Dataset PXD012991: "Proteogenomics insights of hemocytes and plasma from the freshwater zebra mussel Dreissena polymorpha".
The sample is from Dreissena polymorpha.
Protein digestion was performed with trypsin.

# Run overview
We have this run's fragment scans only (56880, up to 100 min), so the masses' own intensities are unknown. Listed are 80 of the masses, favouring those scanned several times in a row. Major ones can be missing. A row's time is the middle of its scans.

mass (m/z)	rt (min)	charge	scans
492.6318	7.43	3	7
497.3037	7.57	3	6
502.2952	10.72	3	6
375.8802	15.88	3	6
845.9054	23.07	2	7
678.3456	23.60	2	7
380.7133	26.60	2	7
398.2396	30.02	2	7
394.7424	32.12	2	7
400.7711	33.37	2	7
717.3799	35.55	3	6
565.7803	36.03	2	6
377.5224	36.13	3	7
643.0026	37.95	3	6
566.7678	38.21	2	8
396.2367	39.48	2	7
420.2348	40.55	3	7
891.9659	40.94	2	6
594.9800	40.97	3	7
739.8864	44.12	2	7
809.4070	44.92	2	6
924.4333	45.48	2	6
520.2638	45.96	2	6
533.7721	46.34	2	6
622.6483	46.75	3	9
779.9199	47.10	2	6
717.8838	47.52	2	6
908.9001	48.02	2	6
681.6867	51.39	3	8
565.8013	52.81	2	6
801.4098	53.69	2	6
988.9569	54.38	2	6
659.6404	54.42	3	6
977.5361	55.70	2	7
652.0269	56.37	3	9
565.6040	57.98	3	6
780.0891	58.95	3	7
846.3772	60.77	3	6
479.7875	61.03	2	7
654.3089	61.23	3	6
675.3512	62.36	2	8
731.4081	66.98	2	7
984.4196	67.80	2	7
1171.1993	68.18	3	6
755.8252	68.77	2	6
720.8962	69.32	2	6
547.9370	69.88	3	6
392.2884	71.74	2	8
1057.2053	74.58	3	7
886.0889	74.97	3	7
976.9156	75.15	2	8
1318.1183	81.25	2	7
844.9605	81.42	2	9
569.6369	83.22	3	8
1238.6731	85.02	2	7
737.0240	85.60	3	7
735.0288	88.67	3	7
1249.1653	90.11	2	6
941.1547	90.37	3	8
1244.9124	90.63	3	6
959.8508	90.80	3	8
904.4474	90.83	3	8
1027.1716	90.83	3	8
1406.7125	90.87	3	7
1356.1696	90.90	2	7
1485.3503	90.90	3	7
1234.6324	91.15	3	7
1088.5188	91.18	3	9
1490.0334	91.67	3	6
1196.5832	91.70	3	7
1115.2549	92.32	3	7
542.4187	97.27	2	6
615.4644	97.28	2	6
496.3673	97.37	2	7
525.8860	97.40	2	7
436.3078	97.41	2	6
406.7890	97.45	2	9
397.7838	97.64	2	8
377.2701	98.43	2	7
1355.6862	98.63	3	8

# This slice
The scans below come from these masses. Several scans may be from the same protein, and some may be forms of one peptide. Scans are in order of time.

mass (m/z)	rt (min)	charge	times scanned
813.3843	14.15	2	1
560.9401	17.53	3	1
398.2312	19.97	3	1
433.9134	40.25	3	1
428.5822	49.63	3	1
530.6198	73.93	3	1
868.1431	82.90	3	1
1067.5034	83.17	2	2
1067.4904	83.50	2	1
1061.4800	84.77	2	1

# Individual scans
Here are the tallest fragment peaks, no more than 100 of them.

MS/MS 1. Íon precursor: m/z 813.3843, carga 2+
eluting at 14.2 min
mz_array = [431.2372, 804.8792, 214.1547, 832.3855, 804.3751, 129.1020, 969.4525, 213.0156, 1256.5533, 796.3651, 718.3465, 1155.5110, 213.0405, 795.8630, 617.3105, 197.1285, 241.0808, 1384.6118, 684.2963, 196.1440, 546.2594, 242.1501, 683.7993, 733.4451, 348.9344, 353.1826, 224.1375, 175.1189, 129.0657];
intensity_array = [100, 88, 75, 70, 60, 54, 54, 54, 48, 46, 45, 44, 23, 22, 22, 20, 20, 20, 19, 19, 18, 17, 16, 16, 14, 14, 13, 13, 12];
Best match: QIQTGEHNTADANAR
Probability: 0.99
Source protein: Uncharacterized protein (DPMN_185132, A0A9D4DLL6)
What each peak is:
175.1189 → y1
214.1547 → a2
224.1375 → b2-H2O
242.1501 → b2
353.1826 → b3-NH3
431.2372 → y4
546.2594 → y5
617.3105 → y6
683.7993 → y13-H2O^2
684.2963 → y13-NH3^2
718.3465 → y7
804.3751 → precursor-H2O^2
804.8792 → precursor-NH3^2
832.3855 → y8
969.4525 → y9
1155.5110 → y11
1256.5533 → y12
1384.6118 → y13

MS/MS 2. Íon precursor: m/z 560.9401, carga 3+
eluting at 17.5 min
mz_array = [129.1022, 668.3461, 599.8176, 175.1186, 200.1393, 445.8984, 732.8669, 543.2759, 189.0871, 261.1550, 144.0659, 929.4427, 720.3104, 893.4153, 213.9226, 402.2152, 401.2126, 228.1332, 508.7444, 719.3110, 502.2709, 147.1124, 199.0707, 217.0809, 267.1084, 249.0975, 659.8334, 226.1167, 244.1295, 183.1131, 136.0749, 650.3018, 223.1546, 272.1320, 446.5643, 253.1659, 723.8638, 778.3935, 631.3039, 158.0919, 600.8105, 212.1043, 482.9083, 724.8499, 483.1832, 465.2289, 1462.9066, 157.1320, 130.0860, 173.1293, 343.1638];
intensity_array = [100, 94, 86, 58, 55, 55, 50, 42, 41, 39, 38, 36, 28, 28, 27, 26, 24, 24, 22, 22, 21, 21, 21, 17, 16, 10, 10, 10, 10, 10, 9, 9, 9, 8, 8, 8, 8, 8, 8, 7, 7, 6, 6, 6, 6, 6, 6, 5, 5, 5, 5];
Best match: DTEHIRPNSENVNR
Probability: 0.99
Source protein: Uncharacterized protein (DPMN_185132, A0A9D4DLL6)
What each peak is:
158.0919 → y1-NH3
175.1186 → y1
189.0871 → a2
199.0707 → b2-H2O
212.1043 → internal PN
217.0809 → b2
249.0975 → internal EH-H2O
267.1084 → internal EH
272.1320 → y2-NH3
445.8984 → y11^3
465.2289 → y8^2
483.1832 → b4
502.2709 → y4
543.2759 → y9^2
599.8176 → y10^2
659.8334 → y11-NH3^2
668.3461 → y11^2
723.8638 → y12-H2O^2
732.8669 → y12^2
929.4427 → y8

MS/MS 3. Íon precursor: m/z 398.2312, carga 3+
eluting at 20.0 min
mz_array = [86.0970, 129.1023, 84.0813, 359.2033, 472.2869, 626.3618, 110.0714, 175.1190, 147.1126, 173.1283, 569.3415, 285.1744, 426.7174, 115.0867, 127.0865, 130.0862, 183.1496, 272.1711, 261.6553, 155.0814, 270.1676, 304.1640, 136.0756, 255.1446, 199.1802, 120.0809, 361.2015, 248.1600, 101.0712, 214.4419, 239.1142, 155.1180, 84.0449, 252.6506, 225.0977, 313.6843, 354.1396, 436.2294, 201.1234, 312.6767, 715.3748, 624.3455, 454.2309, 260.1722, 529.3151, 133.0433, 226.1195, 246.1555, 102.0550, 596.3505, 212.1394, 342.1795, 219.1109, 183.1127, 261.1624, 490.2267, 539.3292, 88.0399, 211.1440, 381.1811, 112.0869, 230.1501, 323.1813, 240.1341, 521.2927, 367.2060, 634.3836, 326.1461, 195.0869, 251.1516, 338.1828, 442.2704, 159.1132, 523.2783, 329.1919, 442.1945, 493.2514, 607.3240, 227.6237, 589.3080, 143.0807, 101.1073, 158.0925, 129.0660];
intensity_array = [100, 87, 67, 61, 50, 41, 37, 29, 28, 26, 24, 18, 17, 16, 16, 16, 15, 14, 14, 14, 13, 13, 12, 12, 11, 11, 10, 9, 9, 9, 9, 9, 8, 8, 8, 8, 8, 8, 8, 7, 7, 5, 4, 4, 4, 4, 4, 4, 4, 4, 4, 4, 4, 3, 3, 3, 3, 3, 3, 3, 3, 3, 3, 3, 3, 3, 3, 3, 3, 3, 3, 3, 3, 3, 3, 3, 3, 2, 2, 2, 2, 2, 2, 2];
Best match: KTHSIGPISPR
Probability: 0.99
Source protein: Bleomycin hydrolase (DPMN_015176, A0A9D4ND52)
What each peak is:
84.0813 → immonium K-NH3
86.0970 → immonium L/I
101.1073 → a1
110.0714 → immonium H
112.0869 → immonium R-NH3
127.0865 → internal GP-CO
155.0814 → internal GP
158.0925 → y1-NH3
173.1283 → internal SI-CO
175.1190 → y1
183.1127 → internal SI-H2O
183.1496 → internal PI-CO
201.1234 → internal SI
211.1440 → internal PI
212.1394 → b2-H2O
219.1109 → b4-NH3^2
225.0977 → internal HS
227.6237 → b4^2
230.1501 → b2
239.1142 → internal TH
255.1446 → y2-NH3
272.1711 → y2
285.1744 → y5^2
304.1640 → b6-NH3^2
312.6767 → b6^2
313.6843 → y6^2
326.1461 → internal THS
338.1828 → internal HSI
342.1795 → y3-NH3
359.2033 → y3
361.2015 → b7^2
367.2060 → b3
436.2294 → b4-H2O
472.2869 → y4
569.3415 → y5
596.3505 → a6
607.3240 → b6-NH3
624.3455 → b6
626.3618 → y6

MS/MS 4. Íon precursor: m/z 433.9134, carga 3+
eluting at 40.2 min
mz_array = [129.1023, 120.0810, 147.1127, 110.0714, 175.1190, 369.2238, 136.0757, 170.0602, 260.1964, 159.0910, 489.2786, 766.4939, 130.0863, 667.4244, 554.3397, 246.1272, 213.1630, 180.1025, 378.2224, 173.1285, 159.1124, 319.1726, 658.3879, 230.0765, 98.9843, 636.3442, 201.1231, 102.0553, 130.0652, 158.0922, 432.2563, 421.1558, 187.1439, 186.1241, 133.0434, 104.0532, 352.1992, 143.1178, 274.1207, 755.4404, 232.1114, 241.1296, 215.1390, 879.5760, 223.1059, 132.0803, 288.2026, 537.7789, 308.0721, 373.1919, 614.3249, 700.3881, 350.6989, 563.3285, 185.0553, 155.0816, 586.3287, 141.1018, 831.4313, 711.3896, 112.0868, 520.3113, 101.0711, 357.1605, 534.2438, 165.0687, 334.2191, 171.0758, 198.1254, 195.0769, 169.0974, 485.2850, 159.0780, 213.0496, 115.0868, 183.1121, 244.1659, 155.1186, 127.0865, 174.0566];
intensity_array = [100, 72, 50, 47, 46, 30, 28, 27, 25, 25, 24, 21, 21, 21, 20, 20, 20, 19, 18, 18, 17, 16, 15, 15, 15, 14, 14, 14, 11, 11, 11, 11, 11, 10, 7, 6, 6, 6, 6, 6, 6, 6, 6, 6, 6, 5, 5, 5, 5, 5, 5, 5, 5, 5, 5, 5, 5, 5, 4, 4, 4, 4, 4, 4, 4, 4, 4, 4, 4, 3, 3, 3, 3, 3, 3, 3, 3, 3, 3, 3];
Best match: IM[Oxidation]C[Carbamidomethyl]IVLGKPPR
Probability: 0.99
Source protein: Bleomycin hydrolase (DPMN_015176, A0A9D4ND52)
What each peak is:
104.0532 → immonium M
112.0868 → immonium R-NH3
133.0434 → immonium C(cam)
158.0922 → y1-NH3
175.1190 → y1
334.2191 → y6^2
352.1992 → y3-NH3
357.1605 → b3-CH4SO
369.2238 → y3
421.1558 → b3
520.3113 → y9^2
534.2438 → b4
554.3397 → y5
667.4244 → y6
766.4939 → y7
879.5760 → y8

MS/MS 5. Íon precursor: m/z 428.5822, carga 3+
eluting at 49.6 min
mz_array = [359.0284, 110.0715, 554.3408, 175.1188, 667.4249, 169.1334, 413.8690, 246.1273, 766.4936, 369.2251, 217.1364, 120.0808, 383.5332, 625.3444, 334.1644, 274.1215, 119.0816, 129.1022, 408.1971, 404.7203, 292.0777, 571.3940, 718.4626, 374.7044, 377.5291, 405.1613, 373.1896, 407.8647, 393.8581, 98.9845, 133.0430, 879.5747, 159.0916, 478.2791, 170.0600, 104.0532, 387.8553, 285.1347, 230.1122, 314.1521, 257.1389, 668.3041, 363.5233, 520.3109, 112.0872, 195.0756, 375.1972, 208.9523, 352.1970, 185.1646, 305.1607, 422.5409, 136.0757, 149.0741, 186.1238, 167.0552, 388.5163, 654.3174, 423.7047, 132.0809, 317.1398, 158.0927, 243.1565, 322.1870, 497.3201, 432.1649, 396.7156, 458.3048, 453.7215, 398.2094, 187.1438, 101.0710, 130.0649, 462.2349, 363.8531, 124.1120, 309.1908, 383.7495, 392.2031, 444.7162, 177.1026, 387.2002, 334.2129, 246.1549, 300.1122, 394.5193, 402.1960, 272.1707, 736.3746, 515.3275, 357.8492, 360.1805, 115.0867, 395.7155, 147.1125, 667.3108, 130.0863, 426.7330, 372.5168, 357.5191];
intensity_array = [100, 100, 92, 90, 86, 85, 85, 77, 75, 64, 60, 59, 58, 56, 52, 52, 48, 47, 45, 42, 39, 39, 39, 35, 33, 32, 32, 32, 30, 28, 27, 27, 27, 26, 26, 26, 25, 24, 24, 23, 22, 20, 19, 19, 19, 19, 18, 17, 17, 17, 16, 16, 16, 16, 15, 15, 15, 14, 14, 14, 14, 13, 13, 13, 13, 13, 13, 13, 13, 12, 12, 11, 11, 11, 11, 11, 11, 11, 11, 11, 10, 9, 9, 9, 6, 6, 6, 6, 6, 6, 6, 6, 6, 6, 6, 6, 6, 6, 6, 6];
Relative to scan 4, the neutral mass is about 15.99 Da lighter. Recurring here: scan 4's y1, y3, y5, y6, y6^2, y7, y8 and y9^2. Shifted by that mass: that scan's b3 to 405.1613.
Best match: IMC[Carbamidomethyl]IVLGKPPR
Probability: 0.99
Source protein: Bleomycin hydrolase (DPMN_015176, A0A9D4ND52)
What each peak is:
104.0532 → immonium M
112.0872 → immonium R-NH3
133.0430 → immonium C(cam)
158.0927 → y1-NH3
175.1188 → y1
217.1364 → a2
272.1707 → y2
334.2129 → y6^2
352.1970 → y3-NH3
369.2251 → y3
373.1896 → internal C[Carbamidomethyl]IV
383.7495 → y7^2
405.1613 → b3
497.3201 → y4
520.3109 → y9^2
554.3408 → y5
667.4249 → y6
766.4936 → y7
879.5747 → y8

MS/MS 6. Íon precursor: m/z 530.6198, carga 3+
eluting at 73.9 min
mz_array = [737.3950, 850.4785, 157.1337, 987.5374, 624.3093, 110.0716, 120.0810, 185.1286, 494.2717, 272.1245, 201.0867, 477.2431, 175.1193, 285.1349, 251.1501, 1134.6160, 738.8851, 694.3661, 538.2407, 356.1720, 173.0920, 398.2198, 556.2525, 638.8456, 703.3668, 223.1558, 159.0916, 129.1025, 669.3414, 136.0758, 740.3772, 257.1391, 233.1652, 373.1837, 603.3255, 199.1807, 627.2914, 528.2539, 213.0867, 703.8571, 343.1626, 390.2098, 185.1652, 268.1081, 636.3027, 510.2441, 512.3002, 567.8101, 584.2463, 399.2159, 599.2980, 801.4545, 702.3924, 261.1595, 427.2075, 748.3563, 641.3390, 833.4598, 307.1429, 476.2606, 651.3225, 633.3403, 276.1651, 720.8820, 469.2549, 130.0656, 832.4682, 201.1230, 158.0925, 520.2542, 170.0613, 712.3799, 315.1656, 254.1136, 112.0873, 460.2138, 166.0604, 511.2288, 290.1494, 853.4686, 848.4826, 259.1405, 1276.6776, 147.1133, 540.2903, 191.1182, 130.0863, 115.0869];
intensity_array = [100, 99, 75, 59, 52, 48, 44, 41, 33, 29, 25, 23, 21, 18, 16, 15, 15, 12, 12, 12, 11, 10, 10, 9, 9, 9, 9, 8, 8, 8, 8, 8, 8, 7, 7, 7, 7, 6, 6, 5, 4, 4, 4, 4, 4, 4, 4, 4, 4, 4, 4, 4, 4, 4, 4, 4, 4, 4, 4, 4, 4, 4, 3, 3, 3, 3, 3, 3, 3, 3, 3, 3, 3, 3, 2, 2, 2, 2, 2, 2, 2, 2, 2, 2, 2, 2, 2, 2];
Best match: LAEAAFHLLFSNTR
Probability: 0.99
Source protein: Uncharacterized protein (DPMN_185132, A0A9D4DLL6)
What each peak is:
110.0716 → immonium H
112.0873 → immonium R-NH3
120.0810 → immonium F
157.1337 → a2
158.0925 → y1-NH3
173.0920 → internal AE-CO
175.1193 → y1
185.1286 → b2
201.0867 → internal AE
223.1558 → internal HL-CO
233.1652 → internal LF-CO
251.1501 → internal HL
254.1136 → internal AEA-H2O
257.1391 → internal FH-CO
259.1405 → y2-NH3
261.1595 → internal LF
272.1245 → internal AEA
276.1651 → y2
285.1349 → internal FH
290.1494 → internal AAF
343.1626 → internal AEAA
356.1720 → internal AFH
373.1837 → y3-NH3
390.2098 → y3
398.2198 → internal FHL
427.2075 → internal AAFH
460.2138 → y4-NH3
469.2549 → internal AFHL
477.2431 → y4
494.2717 → y8^2
567.8101 → y9^2
624.3093 → y5
638.8456 → y11^2
694.3661 → y12-H2O^2
703.3668 → y12^2
712.3799 → a7
737.3950 → y6
738.8851 → y13^2
740.3772 → b7
832.4682 → y7-H2O
833.4598 → y7-NH3
850.4785 → y7
987.5374 → y8
1134.6160 → y9
1276.6776 → y11

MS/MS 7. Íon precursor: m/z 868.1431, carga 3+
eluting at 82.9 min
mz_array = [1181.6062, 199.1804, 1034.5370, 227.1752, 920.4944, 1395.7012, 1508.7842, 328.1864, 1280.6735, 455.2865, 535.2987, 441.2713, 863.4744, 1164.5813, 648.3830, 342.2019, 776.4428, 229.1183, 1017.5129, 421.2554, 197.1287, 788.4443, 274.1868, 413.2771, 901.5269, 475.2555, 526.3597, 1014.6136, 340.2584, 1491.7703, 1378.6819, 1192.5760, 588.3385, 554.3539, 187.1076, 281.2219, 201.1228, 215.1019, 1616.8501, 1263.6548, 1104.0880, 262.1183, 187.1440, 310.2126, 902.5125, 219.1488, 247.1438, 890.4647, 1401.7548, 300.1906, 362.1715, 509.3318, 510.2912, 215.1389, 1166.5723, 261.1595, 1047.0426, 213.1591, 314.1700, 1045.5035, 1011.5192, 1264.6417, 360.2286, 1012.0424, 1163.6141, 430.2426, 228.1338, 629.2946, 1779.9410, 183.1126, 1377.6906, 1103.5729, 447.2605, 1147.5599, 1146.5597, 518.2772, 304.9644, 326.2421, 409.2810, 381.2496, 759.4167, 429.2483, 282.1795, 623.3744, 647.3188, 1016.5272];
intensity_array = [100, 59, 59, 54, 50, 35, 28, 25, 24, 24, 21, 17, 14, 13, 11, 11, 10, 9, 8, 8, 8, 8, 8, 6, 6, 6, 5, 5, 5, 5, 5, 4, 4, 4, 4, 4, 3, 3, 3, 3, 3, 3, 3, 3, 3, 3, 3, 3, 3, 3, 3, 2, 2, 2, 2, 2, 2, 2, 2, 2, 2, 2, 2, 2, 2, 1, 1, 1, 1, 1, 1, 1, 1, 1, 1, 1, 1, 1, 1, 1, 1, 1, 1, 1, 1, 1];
Best match: SLPVLAEIYSQC[Carbamidomethyl]NLLITTRPWK
Probability: 0.85
Source protein: Uncharacterized protein (DPMN_185132, A0A9D4DLL6)
What each peak is:
183.1126 → b2-H2O
201.1228 → b2
430.2426 → y3
788.4443 → y6
890.4647 → y14^2
901.5269 → y7
1011.5192 → y16^2
1014.6136 → y8
1047.0426 → y17^2
1103.5729 → y18^2
1401.7548 → y11
1616.8501 → y13
1779.9410 → y14

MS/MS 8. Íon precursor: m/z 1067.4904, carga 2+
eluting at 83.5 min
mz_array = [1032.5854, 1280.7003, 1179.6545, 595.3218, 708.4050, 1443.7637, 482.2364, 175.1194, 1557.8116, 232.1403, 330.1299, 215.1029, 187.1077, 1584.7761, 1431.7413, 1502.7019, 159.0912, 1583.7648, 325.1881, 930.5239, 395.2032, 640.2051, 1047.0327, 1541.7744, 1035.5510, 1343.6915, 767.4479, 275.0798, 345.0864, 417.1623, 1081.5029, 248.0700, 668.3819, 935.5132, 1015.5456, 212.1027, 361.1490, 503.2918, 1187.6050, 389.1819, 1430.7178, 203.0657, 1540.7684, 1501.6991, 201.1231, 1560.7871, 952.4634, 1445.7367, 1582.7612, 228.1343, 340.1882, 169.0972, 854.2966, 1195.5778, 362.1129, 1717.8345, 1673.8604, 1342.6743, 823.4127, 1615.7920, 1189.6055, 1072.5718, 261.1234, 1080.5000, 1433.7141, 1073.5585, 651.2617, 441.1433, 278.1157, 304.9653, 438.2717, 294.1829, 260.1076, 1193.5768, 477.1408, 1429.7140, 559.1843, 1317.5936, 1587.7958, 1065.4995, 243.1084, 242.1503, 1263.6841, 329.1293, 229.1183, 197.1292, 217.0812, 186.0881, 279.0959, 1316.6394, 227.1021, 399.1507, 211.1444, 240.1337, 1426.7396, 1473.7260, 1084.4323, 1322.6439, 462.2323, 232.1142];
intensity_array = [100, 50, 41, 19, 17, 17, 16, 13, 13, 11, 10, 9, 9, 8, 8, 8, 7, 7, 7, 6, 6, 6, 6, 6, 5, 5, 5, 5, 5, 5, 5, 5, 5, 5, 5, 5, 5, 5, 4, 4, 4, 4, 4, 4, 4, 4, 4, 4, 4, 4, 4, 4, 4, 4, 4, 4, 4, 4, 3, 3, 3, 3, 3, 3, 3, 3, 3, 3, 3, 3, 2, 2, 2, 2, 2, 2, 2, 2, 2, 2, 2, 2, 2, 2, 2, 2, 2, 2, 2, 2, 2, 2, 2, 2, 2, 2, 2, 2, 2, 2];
Best match: DVDSC[Carbamidomethyl]NYTFPNIILSGYR
Probability: 0.90
Source protein: Uncharacterized protein (DPMN_185132, A0A9D4DLL6)
What each peak is:
175.1194 → y1
187.1077 → a2
201.1231 → internal LS
203.0657 → internal DS
212.1027 → internal PN
215.1029 → b2
228.1343 → internal NI
248.0700 → internal SC[Carbamidomethyl]
275.0798 → internal C[Carbamidomethyl]N
278.1157 → internal NY
325.1881 → internal PNI
330.1299 → b3
362.1129 → internal SC[Carbamidomethyl]N
395.2032 → y3
399.1507 → b4-H2O
417.1623 → b4
438.2717 → internal PNII
477.1408 → internal DSC[Carbamidomethyl]N
482.2364 → y4
559.1843 → b5-H2O
595.3218 → y5
708.4050 → y6
854.2966 → b7
1032.5854 → y9
1179.6545 → y10
1263.6841 → y11-NH3
1280.7003 → y11
1426.7396 → y12-NH3
1443.7637 → y12
1540.7684 → y13-NH3
1541.7744 → y13-NH3+i
1557.8116 → y13
1717.8345 → y14

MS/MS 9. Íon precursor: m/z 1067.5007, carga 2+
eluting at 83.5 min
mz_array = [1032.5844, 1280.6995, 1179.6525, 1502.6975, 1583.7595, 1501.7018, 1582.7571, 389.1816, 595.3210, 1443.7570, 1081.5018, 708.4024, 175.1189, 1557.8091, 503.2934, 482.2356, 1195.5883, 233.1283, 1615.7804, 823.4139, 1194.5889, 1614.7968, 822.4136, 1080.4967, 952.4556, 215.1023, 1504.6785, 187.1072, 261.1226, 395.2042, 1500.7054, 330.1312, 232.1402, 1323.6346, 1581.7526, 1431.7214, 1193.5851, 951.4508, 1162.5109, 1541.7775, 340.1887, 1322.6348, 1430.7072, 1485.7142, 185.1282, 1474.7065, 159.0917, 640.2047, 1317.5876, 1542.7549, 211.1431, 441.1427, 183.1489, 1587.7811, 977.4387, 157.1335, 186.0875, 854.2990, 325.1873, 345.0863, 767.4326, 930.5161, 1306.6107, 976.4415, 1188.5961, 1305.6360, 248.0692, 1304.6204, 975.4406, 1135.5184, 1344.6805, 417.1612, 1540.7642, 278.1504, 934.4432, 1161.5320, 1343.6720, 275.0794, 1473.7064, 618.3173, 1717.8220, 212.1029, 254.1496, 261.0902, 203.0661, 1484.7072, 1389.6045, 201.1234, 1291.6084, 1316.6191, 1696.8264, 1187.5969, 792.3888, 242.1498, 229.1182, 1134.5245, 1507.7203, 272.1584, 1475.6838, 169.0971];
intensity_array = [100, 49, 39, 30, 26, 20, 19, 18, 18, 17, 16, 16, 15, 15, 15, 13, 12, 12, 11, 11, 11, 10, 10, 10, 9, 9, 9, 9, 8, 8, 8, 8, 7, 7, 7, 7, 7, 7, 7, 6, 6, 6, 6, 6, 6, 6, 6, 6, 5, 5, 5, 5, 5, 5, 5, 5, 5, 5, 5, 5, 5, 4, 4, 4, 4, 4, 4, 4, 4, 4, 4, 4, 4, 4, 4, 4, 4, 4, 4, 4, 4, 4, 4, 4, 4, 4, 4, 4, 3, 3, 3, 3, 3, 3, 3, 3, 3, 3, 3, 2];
The same precursor as scan 8 and at about the same time. Recurring here: scan 8's y5, y6, y9, y10, y11, y12, y13 and y14.
Best match: DVDSC[Carbamidomethyl]NYTFPNIILSGYR
Probability: 0.99
Source protein: Uncharacterized protein (DPMN_185132, A0A9D4DLL6)
What each peak is:
175.1189 → y1
187.1072 → a2
215.1023 → b2
325.1873 → internal PNI
330.1312 → b3
395.2042 → y3
417.1612 → b4
482.2356 → y4
595.3210 → y5
708.4024 → y6
854.2990 → b7
951.4508 → y16-H2O^2
1032.5844 → y9
1179.6525 → y10
1280.6995 → y11
1443.7570 → y12
1557.8091 → y13
1717.8220 → y14

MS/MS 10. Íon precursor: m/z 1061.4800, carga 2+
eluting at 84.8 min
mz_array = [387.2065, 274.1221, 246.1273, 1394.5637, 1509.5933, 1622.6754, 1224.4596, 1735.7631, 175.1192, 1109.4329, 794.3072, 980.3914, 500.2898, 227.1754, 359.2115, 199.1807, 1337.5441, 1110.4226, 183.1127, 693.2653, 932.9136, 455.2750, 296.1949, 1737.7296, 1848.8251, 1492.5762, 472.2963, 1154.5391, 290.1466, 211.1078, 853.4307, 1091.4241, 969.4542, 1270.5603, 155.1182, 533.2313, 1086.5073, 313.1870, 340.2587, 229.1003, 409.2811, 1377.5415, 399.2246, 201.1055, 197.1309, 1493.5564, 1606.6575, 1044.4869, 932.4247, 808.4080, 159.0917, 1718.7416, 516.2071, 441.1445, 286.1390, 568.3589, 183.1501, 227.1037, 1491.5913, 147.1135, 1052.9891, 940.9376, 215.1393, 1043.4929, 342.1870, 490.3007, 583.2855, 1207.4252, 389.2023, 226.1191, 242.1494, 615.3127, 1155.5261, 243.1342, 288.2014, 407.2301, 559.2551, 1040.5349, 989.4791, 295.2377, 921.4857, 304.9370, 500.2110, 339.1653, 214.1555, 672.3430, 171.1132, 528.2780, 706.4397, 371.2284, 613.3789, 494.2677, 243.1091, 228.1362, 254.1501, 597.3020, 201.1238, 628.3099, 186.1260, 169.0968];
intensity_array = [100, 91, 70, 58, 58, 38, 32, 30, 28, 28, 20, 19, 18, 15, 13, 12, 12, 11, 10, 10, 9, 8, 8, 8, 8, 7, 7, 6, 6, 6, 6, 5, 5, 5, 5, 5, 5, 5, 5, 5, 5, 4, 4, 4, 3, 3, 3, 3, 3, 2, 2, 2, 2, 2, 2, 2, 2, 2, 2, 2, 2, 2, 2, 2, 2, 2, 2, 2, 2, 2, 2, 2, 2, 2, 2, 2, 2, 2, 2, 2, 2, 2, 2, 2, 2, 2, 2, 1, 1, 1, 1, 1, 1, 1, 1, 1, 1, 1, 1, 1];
Best match: C[Carbamidomethyl]LILLDGLDEWTC[Carbamidomethyl]NEDR
Probability: 0.99
Source protein: Uncharacterized protein (DPMN_185132, A0A9D4DLL6)
What each peak is:
159.0917 → immonium W
171.1132 → internal GL
175.1192 → y1
199.1807 → internal LI-CO
227.1754 → internal LI
246.1273 → a2
274.1221 → b2
286.1390 → internal LDG
290.1466 → y2
340.2587 → internal LIL
359.2115 → a3
387.2065 → b3
399.2246 → internal LLDG
472.2963 → a4
500.2898 → b4
516.2071 → y4-NH3
533.2313 → y4
613.3789 → b5
693.2653 → y5
794.3072 → y6
980.3914 → y7
1091.4241 → y8-H2O
1109.4329 → y8
1207.4252 → y9-NH3
1224.4596 → y9
1337.5441 → y10
1377.5415 → y11-NH3
1394.5637 → y11
1491.5913 → y12-H2O
1492.5762 → y12-NH3
1509.5933 → y12
1622.6754 → y13
1718.7416 → y14-NH3
1735.7631 → y14

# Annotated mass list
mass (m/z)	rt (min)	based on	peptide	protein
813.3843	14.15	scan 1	QIQTGEHNTADANAR	Uncharacterized protein (A0A9D4DLL6)
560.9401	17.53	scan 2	DTEHIRPNSENVNR	Uncharacterized protein (A0A9D4DLL6)
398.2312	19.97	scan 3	KTHSIGPISPR	Bleomycin hydrolase (A0A9D4ND52)
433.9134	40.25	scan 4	IM[Oxidation]C[Carbamidomethyl]IVLGKPPR	Bleomycin hydrolase (A0A9D4ND52)
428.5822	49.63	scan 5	IMC[Carbamidomethyl]IVLGKPPR	Bleomycin hydrolase (A0A9D4ND52)
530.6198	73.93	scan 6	LAEAAFHLLFSNTR	Uncharacterized protein (A0A9D4DLL6)
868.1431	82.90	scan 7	SLPVLAEIYSQC[Carbamidomethyl]NLLITTRPWK	Uncharacterized protein (A0A9D4DLL6)
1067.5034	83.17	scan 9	DVDSC[Carbamidomethyl]NYTFPNIILSGYR	Uncharacterized protein (A0A9D4DLL6)
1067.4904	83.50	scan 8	DVDSC[Carbamidomethyl]NYTFPNIILSGYR	Uncharacterized protein (A0A9D4DLL6)
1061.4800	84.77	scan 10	C[Carbamidomethyl]LILLDGLDEWTC[Carbamidomethyl]NEDR	Uncharacterized protein (A0A9D4DLL6)

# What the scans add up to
- Scans 1, 2, 6, 7, 8, 9 and 10: 6 peptides of Uncharacterized protein (DPMN_185132, A0A9D4DLL6). These scans cover residues 251-265, 333-371, 490-517 and 630-647 of its 744 residues.
- Scans 3, 4 and 5: 2 peptides of Bleomycin hydrolase (DPMN_015176, A0A9D4ND52). These scans cover residues 219-229 and 252-262 of its 467 residues.